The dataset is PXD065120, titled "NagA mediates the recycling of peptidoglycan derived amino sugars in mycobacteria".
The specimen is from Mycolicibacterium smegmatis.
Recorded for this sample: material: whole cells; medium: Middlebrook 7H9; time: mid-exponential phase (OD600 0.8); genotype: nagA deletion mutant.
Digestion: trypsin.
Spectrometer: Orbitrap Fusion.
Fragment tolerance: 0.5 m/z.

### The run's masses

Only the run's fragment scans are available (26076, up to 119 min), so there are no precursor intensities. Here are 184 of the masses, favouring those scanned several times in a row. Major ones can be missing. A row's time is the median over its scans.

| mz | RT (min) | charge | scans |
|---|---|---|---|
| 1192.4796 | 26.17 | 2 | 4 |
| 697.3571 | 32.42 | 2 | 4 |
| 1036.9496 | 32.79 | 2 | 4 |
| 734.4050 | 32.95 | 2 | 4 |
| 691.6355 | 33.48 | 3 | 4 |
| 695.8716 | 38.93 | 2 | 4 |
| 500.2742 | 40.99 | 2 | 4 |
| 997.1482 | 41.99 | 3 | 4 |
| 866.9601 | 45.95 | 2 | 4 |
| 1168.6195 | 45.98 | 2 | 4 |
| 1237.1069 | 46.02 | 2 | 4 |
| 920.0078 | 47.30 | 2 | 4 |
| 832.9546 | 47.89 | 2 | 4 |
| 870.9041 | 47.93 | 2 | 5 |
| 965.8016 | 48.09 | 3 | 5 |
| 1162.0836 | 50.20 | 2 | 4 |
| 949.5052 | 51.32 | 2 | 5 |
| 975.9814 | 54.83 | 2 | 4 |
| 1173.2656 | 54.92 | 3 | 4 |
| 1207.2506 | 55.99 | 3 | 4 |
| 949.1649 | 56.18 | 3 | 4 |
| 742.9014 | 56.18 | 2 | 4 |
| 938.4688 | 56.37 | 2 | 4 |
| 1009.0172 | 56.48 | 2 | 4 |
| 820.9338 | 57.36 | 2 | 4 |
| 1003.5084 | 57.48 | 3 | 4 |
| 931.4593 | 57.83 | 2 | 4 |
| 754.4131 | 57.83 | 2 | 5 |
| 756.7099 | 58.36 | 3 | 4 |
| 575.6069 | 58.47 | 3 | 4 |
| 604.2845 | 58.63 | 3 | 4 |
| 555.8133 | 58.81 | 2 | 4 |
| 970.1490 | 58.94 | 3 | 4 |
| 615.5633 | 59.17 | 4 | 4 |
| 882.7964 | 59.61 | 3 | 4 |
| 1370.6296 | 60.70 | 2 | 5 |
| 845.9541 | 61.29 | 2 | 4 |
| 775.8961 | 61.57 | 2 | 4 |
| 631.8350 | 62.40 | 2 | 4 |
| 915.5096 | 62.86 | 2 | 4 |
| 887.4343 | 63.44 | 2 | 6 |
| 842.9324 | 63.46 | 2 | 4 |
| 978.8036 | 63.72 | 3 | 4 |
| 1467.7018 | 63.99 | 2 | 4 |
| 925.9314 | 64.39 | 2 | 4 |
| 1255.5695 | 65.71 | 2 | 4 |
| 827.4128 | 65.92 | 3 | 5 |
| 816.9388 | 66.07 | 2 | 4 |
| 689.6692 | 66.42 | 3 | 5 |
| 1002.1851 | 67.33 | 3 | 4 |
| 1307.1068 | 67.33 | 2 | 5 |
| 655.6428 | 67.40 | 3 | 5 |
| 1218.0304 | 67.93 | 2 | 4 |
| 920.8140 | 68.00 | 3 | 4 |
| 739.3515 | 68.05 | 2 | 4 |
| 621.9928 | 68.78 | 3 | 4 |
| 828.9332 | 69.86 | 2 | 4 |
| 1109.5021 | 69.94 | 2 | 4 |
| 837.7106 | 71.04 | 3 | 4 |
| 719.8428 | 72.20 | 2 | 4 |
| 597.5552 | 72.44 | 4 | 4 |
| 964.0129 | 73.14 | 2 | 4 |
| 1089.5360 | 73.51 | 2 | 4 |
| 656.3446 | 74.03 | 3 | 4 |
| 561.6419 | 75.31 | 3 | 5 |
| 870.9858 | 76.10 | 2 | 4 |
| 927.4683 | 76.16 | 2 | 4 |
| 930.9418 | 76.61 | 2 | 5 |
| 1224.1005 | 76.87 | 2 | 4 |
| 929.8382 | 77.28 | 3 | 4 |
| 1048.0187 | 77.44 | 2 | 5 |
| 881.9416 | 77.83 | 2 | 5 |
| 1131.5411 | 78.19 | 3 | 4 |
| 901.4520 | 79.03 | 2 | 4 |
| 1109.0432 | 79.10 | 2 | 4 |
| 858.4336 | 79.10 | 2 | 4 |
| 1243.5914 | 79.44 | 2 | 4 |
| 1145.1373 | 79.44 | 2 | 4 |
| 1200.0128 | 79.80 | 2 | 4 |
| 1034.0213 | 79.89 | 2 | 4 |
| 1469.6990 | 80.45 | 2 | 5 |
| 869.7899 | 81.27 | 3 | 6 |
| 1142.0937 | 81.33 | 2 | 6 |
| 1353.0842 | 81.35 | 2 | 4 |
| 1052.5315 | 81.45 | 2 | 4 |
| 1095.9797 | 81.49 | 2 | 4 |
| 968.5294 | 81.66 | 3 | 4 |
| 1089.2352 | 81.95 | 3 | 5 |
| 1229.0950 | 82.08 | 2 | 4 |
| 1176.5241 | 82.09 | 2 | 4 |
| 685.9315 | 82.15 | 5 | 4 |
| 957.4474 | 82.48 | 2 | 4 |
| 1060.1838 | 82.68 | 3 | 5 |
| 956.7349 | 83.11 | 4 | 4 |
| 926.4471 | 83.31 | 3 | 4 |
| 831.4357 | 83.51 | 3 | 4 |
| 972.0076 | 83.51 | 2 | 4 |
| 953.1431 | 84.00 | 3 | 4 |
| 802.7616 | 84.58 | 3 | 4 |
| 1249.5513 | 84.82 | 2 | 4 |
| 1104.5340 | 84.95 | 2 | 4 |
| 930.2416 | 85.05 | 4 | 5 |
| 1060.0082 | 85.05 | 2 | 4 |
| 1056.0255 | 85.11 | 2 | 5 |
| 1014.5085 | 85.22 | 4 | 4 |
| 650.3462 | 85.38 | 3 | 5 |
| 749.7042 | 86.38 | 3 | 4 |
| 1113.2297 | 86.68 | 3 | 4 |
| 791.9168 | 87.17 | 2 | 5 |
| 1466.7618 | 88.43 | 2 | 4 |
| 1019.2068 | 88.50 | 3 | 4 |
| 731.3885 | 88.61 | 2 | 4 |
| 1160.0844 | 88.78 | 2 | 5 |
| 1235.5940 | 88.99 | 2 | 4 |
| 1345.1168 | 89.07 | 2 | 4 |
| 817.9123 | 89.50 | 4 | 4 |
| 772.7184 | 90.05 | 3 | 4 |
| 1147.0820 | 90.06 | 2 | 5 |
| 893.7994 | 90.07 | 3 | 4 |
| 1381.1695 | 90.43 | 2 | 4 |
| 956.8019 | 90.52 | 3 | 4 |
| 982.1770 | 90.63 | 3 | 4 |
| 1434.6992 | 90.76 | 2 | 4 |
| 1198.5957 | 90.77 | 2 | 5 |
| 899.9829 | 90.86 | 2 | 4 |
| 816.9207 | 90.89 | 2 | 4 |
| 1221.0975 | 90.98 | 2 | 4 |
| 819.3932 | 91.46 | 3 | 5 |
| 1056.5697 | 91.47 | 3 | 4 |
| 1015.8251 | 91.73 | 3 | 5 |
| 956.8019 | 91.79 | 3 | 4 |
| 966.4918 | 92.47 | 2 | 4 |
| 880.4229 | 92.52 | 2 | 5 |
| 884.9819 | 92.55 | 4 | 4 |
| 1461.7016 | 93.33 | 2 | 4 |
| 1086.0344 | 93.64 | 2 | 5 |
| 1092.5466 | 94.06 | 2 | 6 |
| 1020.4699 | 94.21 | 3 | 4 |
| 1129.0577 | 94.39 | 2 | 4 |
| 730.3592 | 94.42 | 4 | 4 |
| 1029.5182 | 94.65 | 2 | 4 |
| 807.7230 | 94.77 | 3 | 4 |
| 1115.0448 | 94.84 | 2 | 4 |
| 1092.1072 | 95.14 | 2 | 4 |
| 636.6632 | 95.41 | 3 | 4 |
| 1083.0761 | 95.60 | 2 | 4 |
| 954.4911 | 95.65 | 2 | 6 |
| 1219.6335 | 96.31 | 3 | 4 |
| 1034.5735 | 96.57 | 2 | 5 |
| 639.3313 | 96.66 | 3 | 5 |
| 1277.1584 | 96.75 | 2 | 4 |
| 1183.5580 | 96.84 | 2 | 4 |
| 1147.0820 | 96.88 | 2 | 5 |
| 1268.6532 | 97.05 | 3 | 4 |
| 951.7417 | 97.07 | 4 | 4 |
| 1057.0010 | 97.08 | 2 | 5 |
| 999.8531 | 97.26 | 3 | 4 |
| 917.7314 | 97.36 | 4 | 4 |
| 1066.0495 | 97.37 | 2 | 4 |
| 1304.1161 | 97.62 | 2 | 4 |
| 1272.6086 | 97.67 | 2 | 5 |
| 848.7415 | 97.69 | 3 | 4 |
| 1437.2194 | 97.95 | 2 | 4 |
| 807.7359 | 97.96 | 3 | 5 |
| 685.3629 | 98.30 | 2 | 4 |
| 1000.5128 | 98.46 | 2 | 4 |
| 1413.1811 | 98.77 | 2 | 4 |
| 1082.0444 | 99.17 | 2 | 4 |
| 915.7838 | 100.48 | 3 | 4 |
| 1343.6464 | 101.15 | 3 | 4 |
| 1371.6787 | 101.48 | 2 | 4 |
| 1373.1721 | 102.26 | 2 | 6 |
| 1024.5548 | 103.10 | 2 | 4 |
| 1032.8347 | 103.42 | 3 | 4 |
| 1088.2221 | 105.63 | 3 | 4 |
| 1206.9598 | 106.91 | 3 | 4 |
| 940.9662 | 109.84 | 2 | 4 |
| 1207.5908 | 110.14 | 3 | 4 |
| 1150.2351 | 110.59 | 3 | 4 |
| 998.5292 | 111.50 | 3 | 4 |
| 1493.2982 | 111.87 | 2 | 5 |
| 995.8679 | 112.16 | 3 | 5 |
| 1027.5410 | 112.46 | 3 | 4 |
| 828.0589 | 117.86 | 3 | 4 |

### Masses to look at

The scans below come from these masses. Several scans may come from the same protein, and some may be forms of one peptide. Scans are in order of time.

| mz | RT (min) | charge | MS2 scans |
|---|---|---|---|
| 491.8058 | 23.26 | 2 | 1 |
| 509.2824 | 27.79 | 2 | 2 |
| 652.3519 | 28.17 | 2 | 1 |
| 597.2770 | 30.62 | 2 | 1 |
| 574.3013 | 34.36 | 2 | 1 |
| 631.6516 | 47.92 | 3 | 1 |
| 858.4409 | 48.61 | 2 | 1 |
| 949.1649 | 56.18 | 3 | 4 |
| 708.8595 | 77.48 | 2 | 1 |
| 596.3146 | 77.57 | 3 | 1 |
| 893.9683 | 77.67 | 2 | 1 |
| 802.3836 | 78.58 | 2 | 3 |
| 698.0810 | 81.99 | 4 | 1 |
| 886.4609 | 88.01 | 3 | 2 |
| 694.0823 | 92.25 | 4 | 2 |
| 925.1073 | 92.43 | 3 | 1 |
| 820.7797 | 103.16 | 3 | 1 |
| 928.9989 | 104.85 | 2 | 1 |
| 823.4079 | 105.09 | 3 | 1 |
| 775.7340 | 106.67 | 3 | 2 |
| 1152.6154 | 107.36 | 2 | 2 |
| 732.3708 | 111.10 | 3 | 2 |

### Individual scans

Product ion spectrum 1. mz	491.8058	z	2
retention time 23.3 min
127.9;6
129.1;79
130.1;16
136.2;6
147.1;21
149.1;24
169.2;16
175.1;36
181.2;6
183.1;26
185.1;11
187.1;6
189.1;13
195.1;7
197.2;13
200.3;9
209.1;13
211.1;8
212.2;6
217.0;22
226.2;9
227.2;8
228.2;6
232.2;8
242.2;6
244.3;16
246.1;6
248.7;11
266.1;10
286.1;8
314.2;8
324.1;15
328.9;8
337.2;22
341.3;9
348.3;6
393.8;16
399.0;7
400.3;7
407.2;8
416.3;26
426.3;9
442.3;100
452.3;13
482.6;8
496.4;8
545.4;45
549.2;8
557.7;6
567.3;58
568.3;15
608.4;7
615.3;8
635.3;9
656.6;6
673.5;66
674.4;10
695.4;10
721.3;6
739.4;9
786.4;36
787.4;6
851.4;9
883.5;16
Likeliest peptide: VPLKEAVAR 0.99
Matched peaks: 169.2 -> a2, 175.1 -> y1, 197.2 -> b2, 246.1 -> y2, 337.2 -> y6++, 393.8 -> y7++, 416.3 -> y4, 442.3 -> y8++, 545.4 -> y5, 567.3 -> b5, 568.3 -> b5 isotope, 673.5 -> y6, 674.4 -> y6 isotope, 786.4 -> y7, 787.4 -> y7 isotope, 883.5 -> y8

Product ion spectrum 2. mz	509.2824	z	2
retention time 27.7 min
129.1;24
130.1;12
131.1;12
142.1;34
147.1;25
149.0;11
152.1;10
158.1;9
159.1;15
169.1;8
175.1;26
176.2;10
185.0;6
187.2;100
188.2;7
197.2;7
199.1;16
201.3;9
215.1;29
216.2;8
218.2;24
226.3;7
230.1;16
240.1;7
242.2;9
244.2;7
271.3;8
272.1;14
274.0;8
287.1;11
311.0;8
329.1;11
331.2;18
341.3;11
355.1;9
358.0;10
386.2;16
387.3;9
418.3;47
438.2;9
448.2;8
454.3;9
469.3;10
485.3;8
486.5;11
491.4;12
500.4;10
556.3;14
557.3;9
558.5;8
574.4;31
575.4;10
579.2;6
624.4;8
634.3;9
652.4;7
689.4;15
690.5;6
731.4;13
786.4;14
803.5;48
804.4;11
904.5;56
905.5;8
Likeliest peptide: ITATDLEVR 0.75
Matched peaks: 158.1 -> y1-NH3, 175.1 -> y1, 187.2 -> a2, 197.2 -> b2-H2O, 215.1 -> b2, 274.0 -> y2, 386.2 -> y3-NH3, 500.4 -> parent-H2O++, 786.4 -> y7-NH3, 803.5 -> y7, 804.4 -> y7 isotope, 904.5 -> y8, 905.5 -> y8 isotope

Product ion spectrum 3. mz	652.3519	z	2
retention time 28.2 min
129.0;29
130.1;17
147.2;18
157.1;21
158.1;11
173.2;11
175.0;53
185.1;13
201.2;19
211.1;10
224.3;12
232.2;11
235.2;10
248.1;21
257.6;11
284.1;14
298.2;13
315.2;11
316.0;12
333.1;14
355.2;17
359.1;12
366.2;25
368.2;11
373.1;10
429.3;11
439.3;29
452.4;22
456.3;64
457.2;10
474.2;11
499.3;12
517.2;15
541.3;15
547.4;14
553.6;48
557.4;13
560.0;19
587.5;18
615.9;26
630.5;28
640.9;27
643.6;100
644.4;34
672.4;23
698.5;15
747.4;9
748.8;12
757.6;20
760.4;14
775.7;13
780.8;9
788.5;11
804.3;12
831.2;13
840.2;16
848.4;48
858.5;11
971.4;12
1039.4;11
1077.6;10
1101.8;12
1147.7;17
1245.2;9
Likeliest peptide: RALDTAETLGTR 0.99
Matched peaks: 129.0 -> a1, 157.1 -> y1-H2O, 175.0 -> y1, 211.1 -> b2-NH3, 333.1 -> y3, 429.3 -> y4-NH3, 439.3 -> b4-NH3, 456.3 -> b4, 457.2 -> b4 isotope, 547.4 -> y5, 557.4 -> b5, 643.6 -> parent-H2O++, 747.4 -> y7, 757.6 -> b7, 848.4 -> y8, 858.5 -> b8, 971.4 -> b9, 1147.7 -> y11

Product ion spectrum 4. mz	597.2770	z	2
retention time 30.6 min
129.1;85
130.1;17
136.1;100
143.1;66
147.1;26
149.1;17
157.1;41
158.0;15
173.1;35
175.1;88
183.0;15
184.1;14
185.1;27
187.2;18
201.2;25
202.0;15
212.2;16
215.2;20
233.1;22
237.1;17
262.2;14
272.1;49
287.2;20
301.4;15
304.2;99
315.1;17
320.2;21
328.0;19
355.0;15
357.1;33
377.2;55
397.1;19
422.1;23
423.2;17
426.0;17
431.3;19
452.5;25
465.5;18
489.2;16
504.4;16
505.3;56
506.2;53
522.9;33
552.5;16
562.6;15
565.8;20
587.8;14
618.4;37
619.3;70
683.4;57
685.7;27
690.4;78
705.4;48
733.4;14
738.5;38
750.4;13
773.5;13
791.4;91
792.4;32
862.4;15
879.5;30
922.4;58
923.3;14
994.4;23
Likeliest peptide: AAEMTAISDER 0.99
Matched peaks: 143.1 -> b2, 157.1 -> y1-H2O, 175.1 -> y1, 272.1 -> b3, 287.2 -> y2-NH3, 304.2 -> y2, 489.2 -> y4-NH3, 619.3 -> y5, 690.4 -> y6, 791.4 -> y7, 792.4 -> y7 isotope, 862.4 -> a9, 922.4 -> y8, 923.3 -> y8 isotope

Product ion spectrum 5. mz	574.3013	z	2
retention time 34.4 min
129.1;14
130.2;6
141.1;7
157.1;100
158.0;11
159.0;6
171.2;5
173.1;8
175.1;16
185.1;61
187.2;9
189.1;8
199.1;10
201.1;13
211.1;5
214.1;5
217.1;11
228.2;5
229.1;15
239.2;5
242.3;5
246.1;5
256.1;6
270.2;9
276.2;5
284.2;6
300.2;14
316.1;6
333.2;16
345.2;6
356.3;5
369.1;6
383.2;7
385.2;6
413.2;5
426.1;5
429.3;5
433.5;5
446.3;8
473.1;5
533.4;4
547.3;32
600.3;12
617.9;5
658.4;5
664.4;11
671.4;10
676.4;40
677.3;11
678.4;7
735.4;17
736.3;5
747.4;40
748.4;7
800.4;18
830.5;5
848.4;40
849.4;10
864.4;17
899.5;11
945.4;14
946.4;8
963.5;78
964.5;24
Relative to scan 3, the neutral mass is about 156.10 Da lighter. The peaks in common include scan 3's y1, y3, y5, y7 and y8. Moved by the same mass: that scan's b4 to 300.2 (b3 here).
Likeliest peptide: ALDTAETLGTR 0.99
Matched peaks: 157.1 -> a2, 175.1 -> y1, 185.1 -> b2, 276.2 -> y2, 300.2 -> b3, 316.1 -> y3-NH3, 333.2 -> y3, 383.2 -> b4-H2O, 429.3 -> y4-NH3, 446.3 -> y4, 547.3 -> y5, 658.4 -> y6-H2O, 676.4 -> y6, 677.3 -> y6 isotope, 747.4 -> y7, 748.4 -> y7 isotope, 830.5 -> y8-H2O, 848.4 -> y8, 849.4 -> y8 isotope, 945.4 -> y9-H2O or a10, 963.5 -> y9, 964.5 -> y9 isotope

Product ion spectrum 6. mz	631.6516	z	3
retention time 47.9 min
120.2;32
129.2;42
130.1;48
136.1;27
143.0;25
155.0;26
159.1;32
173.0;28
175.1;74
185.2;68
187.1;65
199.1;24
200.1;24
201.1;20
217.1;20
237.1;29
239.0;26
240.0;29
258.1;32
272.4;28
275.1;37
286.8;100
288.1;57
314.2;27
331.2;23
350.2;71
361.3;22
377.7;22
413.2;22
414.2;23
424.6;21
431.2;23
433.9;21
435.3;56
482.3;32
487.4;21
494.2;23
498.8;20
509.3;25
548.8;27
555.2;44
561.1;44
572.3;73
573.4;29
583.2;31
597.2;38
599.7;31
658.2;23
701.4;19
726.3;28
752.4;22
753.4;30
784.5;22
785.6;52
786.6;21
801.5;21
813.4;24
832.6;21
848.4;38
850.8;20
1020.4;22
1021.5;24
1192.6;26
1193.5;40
Likeliest peptide: IVHHTLGDGDFEHFLR 0.99
Matched peaks: 120.2 -> imm. F, 175.1 -> y1, 185.2 -> a2, 286.8 -> y4++, 288.1 -> y2, 350.2 -> b3, 435.3 -> y3, 482.3 -> y7++, 487.4 -> b4, 561.1 -> y14+++, 572.3 -> y4, 573.4 -> y4 isotope, 597.2 -> y10++ or b11++, 701.4 -> y5 or b6, 848.4 -> y6, 1020.4 -> y8, 1192.6 -> b11 or y10

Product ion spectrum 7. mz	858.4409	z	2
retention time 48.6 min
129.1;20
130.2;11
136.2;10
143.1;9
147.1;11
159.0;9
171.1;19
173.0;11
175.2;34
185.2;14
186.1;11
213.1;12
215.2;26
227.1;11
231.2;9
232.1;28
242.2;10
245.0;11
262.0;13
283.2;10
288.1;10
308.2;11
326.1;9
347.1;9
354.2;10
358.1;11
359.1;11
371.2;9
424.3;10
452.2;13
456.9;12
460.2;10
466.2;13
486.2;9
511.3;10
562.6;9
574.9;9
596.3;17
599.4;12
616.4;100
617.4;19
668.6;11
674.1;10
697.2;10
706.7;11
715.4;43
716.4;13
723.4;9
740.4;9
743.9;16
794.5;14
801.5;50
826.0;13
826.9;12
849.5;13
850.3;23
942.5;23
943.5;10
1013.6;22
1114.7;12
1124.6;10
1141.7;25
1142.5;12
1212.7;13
Likeliest peptide: EITC[Carbamidomethyl]AQANLVPATATR 0.98
Matched peaks: 175.2 -> y1, 215.2 -> a2, 326.1 -> b3-H2O, 486.2 -> b4-H2O, 599.4 -> y6-NH3, 616.4 -> y6, 617.4 -> y6 isotope, 715.4 -> y7, 716.4 -> y7 isotope, 849.5 -> parent-H2O++, 942.5 -> y9, 943.5 -> y9 isotope, 1013.6 -> y10, 1141.7 -> y11, 1142.5 -> y11 isotope, 1212.7 -> y12

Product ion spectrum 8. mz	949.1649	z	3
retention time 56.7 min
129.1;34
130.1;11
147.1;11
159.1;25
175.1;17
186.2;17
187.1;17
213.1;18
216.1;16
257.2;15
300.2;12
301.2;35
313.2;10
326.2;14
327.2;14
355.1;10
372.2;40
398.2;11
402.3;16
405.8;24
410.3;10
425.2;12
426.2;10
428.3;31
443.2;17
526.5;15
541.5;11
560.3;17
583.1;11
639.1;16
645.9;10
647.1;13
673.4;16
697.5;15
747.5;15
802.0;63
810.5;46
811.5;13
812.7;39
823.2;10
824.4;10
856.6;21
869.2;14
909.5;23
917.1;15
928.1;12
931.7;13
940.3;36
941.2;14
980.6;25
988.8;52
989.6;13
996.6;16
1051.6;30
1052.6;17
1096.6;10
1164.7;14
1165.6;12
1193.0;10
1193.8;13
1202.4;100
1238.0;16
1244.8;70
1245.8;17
Likeliest peptide: SVNAAPDSKPSVIGETQLAAVHIEQQR 0.99
Matched peaks: 159.1 -> a2, 175.1 -> y1, 216.1 -> y3++, 301.2 -> b3, 355.1 -> b4-NH3, 372.2 -> b4, 405.8 -> y6++, 425.2 -> b5-H2O, 443.2 -> b5, 526.5 -> y9++, 560.3 -> y4, 647.1 -> y11++, 673.4 -> y5, 697.5 -> y12++, 802.0 -> y22+++, 810.5 -> y6, 811.5 -> y6 isotope, 909.5 -> y7, 940.3 -> y17++, 980.6 -> y8, 988.8 -> y18++, 1051.6 -> y9, 1096.6 -> y20++, 1164.7 -> y10, 1165.6 -> y10 isotope, 1202.4 -> y22++, 1238.0 -> y23++

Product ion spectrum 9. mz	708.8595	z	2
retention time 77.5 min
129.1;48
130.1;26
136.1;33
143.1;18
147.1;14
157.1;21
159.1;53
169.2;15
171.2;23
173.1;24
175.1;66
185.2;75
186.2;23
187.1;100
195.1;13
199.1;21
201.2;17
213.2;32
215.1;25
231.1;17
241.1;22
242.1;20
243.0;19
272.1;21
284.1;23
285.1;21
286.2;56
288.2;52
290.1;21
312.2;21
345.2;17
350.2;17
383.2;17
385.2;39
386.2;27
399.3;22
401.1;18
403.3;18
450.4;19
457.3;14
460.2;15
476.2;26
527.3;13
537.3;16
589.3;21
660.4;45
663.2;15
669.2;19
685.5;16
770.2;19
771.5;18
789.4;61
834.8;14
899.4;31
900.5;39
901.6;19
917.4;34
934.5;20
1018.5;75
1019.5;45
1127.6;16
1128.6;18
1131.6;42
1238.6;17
Likeliest peptide: DAVLTQEALWDR 0.99
Matched peaks: 157.1 -> y1-H2O, 175.1 -> y1, 187.1 -> b2, 272.1 -> y2-H2O, 286.2 -> b3, 290.1 -> y2, 399.3 -> b4, 476.2 -> y3, 589.3 -> y4, 660.4 -> y5, 789.4 -> y6, 917.4 -> y7, 1018.5 -> y8, 1019.5 -> y8 isotope, 1127.6 -> b10, 1131.6 -> y9

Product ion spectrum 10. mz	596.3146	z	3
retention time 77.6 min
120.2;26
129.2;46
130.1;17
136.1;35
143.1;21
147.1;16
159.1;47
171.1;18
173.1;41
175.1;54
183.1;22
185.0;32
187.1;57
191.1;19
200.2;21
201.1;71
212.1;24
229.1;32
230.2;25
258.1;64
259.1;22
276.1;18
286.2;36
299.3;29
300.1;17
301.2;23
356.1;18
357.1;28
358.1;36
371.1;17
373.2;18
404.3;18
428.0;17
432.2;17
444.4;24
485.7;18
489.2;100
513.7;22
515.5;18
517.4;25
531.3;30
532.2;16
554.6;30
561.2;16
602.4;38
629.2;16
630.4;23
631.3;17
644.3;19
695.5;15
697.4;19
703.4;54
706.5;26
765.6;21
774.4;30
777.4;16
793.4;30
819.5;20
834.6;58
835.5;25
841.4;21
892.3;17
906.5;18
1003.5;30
Likeliest peptide: ATGAAAEVLGATATLAQDR 0.99
Matched peaks: 173.1 -> b2, 175.1 -> y1, 212.1 -> b3-H2O, 301.2 -> b4, 489.2 -> y4, 602.4 -> y5, 703.4 -> y6, 774.4 -> y7, 841.4 -> b10, 1003.5 -> y10

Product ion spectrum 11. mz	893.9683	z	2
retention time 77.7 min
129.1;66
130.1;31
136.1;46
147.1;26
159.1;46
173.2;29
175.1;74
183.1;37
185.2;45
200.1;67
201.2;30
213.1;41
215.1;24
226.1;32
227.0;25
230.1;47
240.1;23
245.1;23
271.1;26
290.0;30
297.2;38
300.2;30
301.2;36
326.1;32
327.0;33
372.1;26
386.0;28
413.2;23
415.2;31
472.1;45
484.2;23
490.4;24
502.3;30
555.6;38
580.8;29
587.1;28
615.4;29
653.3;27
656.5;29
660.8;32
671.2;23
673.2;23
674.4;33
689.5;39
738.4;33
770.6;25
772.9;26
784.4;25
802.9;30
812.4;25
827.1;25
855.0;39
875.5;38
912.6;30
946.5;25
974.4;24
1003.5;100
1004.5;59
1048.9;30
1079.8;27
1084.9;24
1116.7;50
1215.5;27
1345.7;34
The same neutral mass as scan 10, in a different charge state and at about the same time. Recurring here: that scan's b2, b4, y1 and y10.
Likeliest peptide: ATGAAAEVLGATATLAQDR 0.99
Matched peaks: 173.2 -> b2, 175.1 -> y1, 230.1 -> b3, 301.2 -> b4, 372.1 -> b5, 415.2 -> a6, 502.3 -> y10++, 653.3 -> b8-H2O, 673.2 -> y13++, 770.6 -> y16-H2O++, 784.4 -> b9, 875.5 -> y8, 912.6 -> b11, 946.5 -> y9, 1003.5 -> y10, 1004.5 -> y10 isotope, 1116.7 -> y11

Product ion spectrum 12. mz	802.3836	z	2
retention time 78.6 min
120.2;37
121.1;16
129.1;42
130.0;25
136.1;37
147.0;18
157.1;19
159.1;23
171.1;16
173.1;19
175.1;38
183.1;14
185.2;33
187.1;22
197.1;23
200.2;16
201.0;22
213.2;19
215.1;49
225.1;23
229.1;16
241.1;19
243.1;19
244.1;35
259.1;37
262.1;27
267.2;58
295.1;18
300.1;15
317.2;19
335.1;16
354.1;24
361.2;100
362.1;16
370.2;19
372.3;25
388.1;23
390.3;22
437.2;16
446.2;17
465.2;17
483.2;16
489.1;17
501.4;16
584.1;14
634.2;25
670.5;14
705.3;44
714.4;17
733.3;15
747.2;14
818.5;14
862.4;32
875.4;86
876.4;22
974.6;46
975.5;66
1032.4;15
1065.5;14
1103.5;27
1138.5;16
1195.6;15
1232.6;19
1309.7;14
Likeliest peptide: ELEEEVGLAASDWR 0.99
Matched peaks: 157.1 -> y1-H2O, 159.1 -> imm. W, 175.1 -> y1, 215.1 -> a2, 225.1 -> b2-H2O, 243.1 -> b2, 354.1 -> b3-H2O, 361.2 -> y2, 362.1 -> y2 isotope, 372.3 -> b3, 483.2 -> b4-H2O, 634.2 -> y5, 705.3 -> y6, 818.5 -> y7, 875.4 -> y8, 876.4 -> y8 isotope, 974.6 -> y9, 1103.5 -> y10, 1232.6 -> y11

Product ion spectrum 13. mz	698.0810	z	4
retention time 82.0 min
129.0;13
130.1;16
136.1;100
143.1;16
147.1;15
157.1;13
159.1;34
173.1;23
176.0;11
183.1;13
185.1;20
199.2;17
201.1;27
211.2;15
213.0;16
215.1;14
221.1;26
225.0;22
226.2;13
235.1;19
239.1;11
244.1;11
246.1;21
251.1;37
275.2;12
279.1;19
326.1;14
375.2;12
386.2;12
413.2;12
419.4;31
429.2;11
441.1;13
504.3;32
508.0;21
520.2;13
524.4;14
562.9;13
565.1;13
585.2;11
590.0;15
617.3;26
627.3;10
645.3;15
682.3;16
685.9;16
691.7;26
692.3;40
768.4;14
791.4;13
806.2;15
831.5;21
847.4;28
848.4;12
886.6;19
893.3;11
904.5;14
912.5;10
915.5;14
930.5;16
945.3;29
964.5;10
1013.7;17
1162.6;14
Likeliest peptide: WSDIDM[Oxidation]YQHINHATMVTILEEAR 0.80; alternatively WSDIDMYQHINHATM[Oxidation]VTILEEAR 0.10
Matched peaks, taking the likeliest candidate: 136.1 -> imm. Y, 159.1 -> imm. W, 246.1 -> y2 or a2, 375.2 -> y3, 504.3 -> y4, 617.3 -> y5 or b5, 685.9 -> y12++, 831.5 -> y7, 912.5 -> y8-H2O, 930.5 -> y8 or b15++, 1013.7 -> y17++, 1162.6 -> y10

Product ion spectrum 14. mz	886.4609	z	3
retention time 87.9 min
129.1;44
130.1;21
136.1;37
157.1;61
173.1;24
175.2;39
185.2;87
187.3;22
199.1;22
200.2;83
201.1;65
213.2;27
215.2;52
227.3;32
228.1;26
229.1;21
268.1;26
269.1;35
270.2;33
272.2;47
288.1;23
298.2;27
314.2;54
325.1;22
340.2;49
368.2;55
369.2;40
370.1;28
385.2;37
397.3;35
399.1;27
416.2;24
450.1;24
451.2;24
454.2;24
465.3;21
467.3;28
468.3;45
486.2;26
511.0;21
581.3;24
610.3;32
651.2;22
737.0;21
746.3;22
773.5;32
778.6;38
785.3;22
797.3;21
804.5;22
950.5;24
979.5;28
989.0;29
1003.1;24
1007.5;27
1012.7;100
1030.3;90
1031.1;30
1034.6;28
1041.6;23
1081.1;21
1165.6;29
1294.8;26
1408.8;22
Likeliest peptide: LAEALTPGNVVLADQGTSFYGLAGHR 0.90
Matched peaks: 136.1 -> imm. Y, 157.1 -> a2 or y1-H2O, 175.2 -> y1, 185.2 -> b2 or y3++, 314.2 -> b3, 369.2 -> y3, 385.2 -> b4, 581.3 -> b6-H2O, 610.3 -> y6, 773.5 -> y7, 797.3 -> y15++, 1007.5 -> y9, 1030.3 -> y20++, 1165.6 -> y11, 1408.8 -> y13

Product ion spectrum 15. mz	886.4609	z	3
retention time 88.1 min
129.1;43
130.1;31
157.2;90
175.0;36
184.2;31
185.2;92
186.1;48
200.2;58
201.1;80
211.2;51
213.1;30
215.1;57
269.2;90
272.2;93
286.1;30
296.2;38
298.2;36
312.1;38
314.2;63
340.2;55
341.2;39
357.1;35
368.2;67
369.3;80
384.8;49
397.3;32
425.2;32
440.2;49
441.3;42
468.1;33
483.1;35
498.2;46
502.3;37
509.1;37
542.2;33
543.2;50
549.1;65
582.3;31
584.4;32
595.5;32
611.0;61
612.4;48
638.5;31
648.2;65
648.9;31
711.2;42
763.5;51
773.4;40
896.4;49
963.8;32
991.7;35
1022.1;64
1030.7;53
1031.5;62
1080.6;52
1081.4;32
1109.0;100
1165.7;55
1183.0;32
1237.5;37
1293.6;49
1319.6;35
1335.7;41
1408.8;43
The same precursor as scan 14 and at about the same time. Shared peaks include that scan's b3, y1, y3, y7, y11 and y13.
Likeliest peptide: LAEALTPGNVVLADQGTSFYGLAGHR 0.99
Matched peaks: 157.2 -> a2 or y1-H2O, 175.0 -> y1, 185.2 -> b2, 286.1 -> a3, 296.2 -> b3-H2O, 312.1 -> y2, 314.2 -> b3, 369.3 -> y3, 440.2 -> y4, 773.4 -> y7, 896.4 -> y17++, 1080.6 -> y21++, 1165.7 -> y11, 1237.5 -> y24++, 1293.6 -> y12, 1408.8 -> y13

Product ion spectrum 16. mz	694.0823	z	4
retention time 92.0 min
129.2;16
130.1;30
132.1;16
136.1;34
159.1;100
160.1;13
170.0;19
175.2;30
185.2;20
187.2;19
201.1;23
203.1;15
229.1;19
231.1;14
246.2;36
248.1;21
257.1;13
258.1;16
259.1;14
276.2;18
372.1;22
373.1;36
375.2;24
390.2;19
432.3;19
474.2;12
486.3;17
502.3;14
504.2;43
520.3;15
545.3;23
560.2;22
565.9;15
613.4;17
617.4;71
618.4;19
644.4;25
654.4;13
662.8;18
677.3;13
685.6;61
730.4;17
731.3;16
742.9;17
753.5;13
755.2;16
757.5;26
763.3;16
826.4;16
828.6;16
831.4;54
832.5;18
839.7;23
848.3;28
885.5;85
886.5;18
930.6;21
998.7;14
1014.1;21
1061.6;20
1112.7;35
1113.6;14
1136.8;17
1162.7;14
Likeliest peptide: WSDIDMYQHINHATMVTILEEAR 0.99
Matched peaks: 136.1 -> imm. Y, 159.1 -> imm. W, 175.2 -> y1, 246.2 -> y2, 375.2 -> y3, 474.2 -> a4, 486.3 -> y4-H2O, 502.3 -> b4, 504.2 -> y4, 617.4 -> y5 or y11++, 730.4 -> y6, 742.9 -> y13++, 831.4 -> y7, 832.5 -> y7 isotope, 930.6 -> y8, 1061.6 -> y9, 1136.8 -> y19++, 1162.7 -> y10

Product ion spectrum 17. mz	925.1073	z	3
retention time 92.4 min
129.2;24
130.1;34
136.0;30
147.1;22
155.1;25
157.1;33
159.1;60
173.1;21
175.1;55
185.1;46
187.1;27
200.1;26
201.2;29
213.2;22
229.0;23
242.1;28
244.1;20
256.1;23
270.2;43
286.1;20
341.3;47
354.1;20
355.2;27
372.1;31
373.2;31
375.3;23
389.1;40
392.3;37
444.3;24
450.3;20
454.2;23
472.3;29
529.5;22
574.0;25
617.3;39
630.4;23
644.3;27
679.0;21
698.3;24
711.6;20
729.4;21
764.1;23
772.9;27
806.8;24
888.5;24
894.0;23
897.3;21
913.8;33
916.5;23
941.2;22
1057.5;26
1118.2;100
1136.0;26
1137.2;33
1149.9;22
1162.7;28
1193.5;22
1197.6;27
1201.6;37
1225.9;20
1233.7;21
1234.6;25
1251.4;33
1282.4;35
Same neutral mass as scan 16, at another charge and at about the same time. Recurring here: that scan's y1, y3 and y10.
Likeliest peptide: WSDIDMYQHINHATMVTILEEAR 0.90
Matched peaks: 136.0 -> imm. Y, 157.1 -> y1-H2O, 159.1 -> imm. W, 175.1 -> y1, 256.1 -> b2-H2O, 375.3 -> y3, 389.1 -> b3, 617.3 -> b5 or y5, 806.8 -> b13++, 1162.7 -> y10, 1193.5 -> y20++, 1233.7 -> y11

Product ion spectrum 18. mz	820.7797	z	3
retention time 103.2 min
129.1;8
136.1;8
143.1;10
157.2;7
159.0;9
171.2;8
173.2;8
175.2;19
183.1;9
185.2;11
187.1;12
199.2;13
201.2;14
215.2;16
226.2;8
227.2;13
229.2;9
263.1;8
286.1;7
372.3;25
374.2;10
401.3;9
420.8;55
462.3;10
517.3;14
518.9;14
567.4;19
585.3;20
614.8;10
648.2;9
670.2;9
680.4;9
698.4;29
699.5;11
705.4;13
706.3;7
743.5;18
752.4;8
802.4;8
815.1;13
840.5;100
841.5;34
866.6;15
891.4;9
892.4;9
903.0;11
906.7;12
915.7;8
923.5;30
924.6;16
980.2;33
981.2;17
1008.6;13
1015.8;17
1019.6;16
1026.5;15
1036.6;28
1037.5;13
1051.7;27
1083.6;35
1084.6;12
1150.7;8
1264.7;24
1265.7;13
Likeliest peptide: RLWELPAGLLDLGGEPPEVTAAR 0.99
Matched peaks: 129.1 -> a1, 157.2 -> y1-H2O, 159.0 -> imm. W, 175.2 -> y1, 372.3 -> y7++, 420.8 -> y8++, 462.3 -> b8++, 517.3 -> y5, 518.9 -> b9++, 567.4 -> b4-H2O, 585.3 -> b4, 680.4 -> b5-H2O or b12-H2O++, 698.4 -> b5, 699.5 -> b5 isotope, 743.5 -> y7, 815.1 -> parent-H2O+++, 840.5 -> y8, 841.5 -> y8 isotope, 866.6 -> b7, 923.5 -> b8, 924.6 -> b8 isotope, 1008.6 -> a9 or y10-H2O, 1019.6 -> b9-NH3, 1026.5 -> y10, 1036.6 -> b9, 1037.5 -> b9 isotope, 1083.6 -> y11, 1084.6 -> y11 isotope, 1264.7 -> b11, 1265.7 -> b11 isotope

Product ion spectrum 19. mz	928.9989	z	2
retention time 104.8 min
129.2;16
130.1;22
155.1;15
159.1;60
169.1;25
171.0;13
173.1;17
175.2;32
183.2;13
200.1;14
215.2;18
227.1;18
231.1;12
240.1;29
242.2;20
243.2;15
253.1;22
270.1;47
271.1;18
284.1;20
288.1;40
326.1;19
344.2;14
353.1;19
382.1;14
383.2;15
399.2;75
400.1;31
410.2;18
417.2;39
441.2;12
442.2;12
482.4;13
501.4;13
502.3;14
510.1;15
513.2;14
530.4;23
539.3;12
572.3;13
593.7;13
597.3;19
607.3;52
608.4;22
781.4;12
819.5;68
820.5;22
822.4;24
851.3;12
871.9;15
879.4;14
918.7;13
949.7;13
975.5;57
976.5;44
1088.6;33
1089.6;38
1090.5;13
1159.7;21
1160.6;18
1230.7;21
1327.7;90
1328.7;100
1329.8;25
Likeliest peptide: WTELPAALGVPDALTFR 0.99
Matched peaks: 175.2 -> y1, 270.1 -> b2-H2O, 288.1 -> b2, 399.2 -> b3-H2O, 417.2 -> b3, 502.3 -> a4, 530.4 -> b4, 607.3 -> y5, 608.4 -> y5 isotope, 819.5 -> y7, 820.5 -> y7 isotope, 975.5 -> y9, 976.5 -> y9 isotope, 1088.6 -> y10, 1159.7 -> y11, 1160.6 -> y11 isotope, 1230.7 -> y12, 1327.7 -> y13

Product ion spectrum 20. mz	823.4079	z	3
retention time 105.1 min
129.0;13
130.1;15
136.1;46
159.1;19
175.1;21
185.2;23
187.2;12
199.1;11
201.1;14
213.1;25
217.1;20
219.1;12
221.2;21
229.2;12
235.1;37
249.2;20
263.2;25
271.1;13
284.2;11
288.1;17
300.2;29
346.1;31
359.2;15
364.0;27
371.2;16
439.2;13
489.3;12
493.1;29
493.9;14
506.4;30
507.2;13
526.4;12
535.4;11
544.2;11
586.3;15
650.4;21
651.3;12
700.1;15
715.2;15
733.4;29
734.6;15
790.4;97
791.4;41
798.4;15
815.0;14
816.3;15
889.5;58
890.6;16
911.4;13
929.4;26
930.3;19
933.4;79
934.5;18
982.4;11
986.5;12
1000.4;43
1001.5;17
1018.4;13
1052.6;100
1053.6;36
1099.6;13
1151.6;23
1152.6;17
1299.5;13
Likeliest peptide: GEHDFETLASETVYVGNIFALR 0.99
Matched peaks: 136.1 -> imm. Y, 159.1 -> a2, 175.1 -> y1, 288.1 -> y2, 359.2 -> y3, 439.2 -> b4, 506.4 -> y4, 507.2 -> y4 isotope, 544.2 -> b10++, 586.3 -> b5, 650.4 -> b12-H2O++, 715.2 -> b6, 733.4 -> y6, 734.6 -> y6 isotope, 790.4 -> y7, 791.4 -> y7 isotope, 798.4 -> b7-H2O or y21-H2O+++, 816.3 -> b7, 889.5 -> y8, 890.6 -> y8 isotope, 911.4 -> b8-H2O, 929.4 -> b8, 930.3 -> b8 isotope, 982.4 -> b9-H2O or b18++, 1000.4 -> b9, 1001.5 -> b9 isotope, 1052.6 -> y9, 1053.6 -> y9 isotope, 1151.6 -> y10, 1152.6 -> y10 isotope, 1299.5 -> b12-H2O

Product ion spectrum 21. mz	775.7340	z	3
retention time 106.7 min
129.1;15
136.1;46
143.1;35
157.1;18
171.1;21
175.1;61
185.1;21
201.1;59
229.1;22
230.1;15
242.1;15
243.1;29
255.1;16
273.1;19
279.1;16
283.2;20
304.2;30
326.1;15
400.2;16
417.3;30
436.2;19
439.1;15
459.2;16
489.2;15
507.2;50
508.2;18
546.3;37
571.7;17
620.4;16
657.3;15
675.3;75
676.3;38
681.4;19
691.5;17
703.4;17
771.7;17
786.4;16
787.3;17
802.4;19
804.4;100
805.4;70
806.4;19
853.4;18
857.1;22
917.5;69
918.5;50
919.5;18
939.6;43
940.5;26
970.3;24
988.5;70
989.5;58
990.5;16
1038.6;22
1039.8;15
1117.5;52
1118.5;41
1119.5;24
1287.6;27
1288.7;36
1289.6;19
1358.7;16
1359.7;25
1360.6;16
Likeliest peptide: DIYDLYGYNAVVHVLSASGIR 0.99
Matched peaks: 136.1 -> imm. Y, 157.1 -> y1-H2O, 175.1 -> y1, 201.1 -> a2, 229.1 -> b2, 489.2 -> b4-H2O, 507.2 -> b4, 508.2 -> b4 isotope, 620.4 -> b5, 703.4 -> y7, 802.4 -> y8, 853.4 -> y16++, 939.6 -> y9, 940.5 -> y9 isotope, 1038.6 -> y10, 1117.5 -> b9, 1118.5 -> b9 isotope, 1287.6 -> b11

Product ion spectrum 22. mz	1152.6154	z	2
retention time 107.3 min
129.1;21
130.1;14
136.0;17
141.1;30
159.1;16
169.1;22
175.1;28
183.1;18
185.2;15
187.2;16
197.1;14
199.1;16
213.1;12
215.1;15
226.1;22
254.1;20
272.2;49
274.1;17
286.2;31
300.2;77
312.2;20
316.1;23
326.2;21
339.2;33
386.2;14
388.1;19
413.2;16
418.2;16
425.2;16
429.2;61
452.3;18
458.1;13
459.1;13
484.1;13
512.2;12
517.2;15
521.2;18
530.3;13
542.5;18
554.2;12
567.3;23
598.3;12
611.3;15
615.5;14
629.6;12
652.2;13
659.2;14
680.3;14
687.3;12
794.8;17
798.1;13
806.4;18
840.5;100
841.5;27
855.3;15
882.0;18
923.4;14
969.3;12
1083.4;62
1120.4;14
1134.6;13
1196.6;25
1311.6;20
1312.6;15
Against scan 18, this peptide measures about 156.10 Da lighter. The peaks in common include that scan's y1, y5, y8 and y11. Moved by the same mass: scan 18's b4 to 429.2 (b3 here).
Likeliest peptide: LWELPAGLLDLGGEPPEVTAAR 0.99
Matched peaks: 159.1 -> imm. W, 175.1 -> y1, 272.2 -> a2, 300.2 -> b2, 418.2 -> y4, 429.2 -> b3, 517.2 -> y5, 542.5 -> y11++ or b4, 611.3 -> a5, 798.1 -> y16++, 840.5 -> y8, 841.5 -> y8 isotope, 882.0 -> y18++, 1083.4 -> y11, 1196.6 -> y12, 1311.6 -> y13, 1312.6 -> y13 isotope

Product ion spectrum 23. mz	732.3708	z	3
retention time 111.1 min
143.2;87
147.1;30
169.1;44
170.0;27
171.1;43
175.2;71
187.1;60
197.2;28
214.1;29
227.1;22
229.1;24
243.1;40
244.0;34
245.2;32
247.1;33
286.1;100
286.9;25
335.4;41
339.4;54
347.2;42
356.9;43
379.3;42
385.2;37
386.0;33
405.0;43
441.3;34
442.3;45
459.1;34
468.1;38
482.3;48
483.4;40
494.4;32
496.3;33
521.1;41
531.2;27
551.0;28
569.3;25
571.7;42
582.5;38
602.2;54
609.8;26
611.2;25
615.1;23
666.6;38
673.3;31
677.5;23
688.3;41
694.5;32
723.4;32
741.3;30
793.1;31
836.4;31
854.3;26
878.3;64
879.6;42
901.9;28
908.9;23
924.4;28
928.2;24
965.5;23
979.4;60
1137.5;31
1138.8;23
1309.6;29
Likeliest peptide: GLDVAFDAVGLASTFEQALDR 0.90
Matched peaks: 143.2 -> a2, 171.1 -> b2, 175.2 -> y1, 286.1 -> b3, 385.2 -> b4, 569.3 -> y10++, 602.2 -> y5, 878.3 -> y7, 979.4 -> y8, 1137.5 -> y10

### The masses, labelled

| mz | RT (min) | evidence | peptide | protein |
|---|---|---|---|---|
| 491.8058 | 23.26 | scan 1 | VPLKEAVAR | NTP pyrophosphohydrolase including oxidative damage repair enzymes (I7G3I3) |
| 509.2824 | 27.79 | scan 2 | ITATDLEVR (uncertain) | ABC transporter related protein (I7FLC5), if the peptide is right |
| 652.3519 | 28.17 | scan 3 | RALDTAETLGTR | Phosphoglycerate mutase (I7GCI6) |
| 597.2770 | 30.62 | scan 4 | AAEMTAISDER | Propanediol dehydratase small subunit (I7FYE0) |
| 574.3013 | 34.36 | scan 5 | ALDTAETLGTR | Phosphoglycerate mutase (I7GCI6) |
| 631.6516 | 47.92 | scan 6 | IVHHTLGDGDFEHFLR | kdc |
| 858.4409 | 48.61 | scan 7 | EITC[Carbamidomethyl]AQANLVPATATR | kdc |
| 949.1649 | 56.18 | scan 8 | SVNAAPDSKPSVIGETQLAAVHIEQQR | Thioesterase (A0R1C1) |
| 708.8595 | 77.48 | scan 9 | DAVLTQEALWDR | kdc |
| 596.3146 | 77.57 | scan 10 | ATGAAAEVLGATATLAQDR | Phosphoenolpyruvate-protein phosphotransferase (I7FCF3) |
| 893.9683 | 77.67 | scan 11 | ATGAAAEVLGATATLAQDR | Phosphoenolpyruvate-protein phosphotransferase (I7FCF3) |
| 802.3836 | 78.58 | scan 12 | ELEEEVGLAASDWR | NTP pyrophosphohydrolase including oxidative damage repair enzymes (I7G3I3) |
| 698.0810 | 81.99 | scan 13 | WSDIDM[Oxidation]YQHINHATMVTILEEAR (site uncertain) | Thioesterase (A0R1C1) |
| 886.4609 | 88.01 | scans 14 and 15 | LAEALTPGNVVLADQGTSFYGLAGHR | kdc |
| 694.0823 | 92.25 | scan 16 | WSDIDMYQHINHATMVTILEEAR | Thioesterase (A0R1C1) |
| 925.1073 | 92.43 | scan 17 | WSDIDMYQHINHATMVTILEEAR | Thioesterase (A0R1C1) |
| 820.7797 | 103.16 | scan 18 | RLWELPAGLLDLGGEPPEVTAAR | NTP pyrophosphohydrolase including oxidative damage repair enzymes (I7G3I3) |
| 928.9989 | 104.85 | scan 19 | WTELPAALGVPDALTFR | kdc |
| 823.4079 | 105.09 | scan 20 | GEHDFETLASETVYVGNIFALR | NTP pyrophosphohydrolase including oxidative damage repair enzymes (I7G3I3) |
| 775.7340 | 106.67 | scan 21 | DIYDLYGYNAVVHVLSASGIR | whiA |
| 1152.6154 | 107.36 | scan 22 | LWELPAGLLDLGGEPPEVTAAR | NTP pyrophosphohydrolase including oxidative damage repair enzymes (I7G3I3) |
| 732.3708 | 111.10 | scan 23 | GLDVAFDAVGLASTFEQALDR | Dehydrogenase (A0R2Z4) |

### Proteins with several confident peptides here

- Scans 1, 12, 18, 20 and 22: 5 peptides of NTP pyrophosphohydrolase including oxidative damage repair enzymes (MSMEI_3655, I7G3I3). These scans cover residues 2-23, 70-106 and 150-158 of its 206 residues.
- Scans 3 and 5: 2 peptides of Phosphoglycerate mutase (MSMEI_4467, I7GCI6). These scans cover residues 60-71 of its 226 residues.
- Scans 6, 7, 9, 14, 15 and 19: 5 peptides of Alpha-keto-acid decarboxylase (kdc, A0R480). These scans cover residues 114-129, 133-148, 360-397 and 489-505 of its 555 residues.
- Scans 8, 13, 16 and 17: 2 peptides of Thioesterase (MSMEG_4698, A0R1C1). These scans cover residues 11-33 and 92-118 of its 135 residues.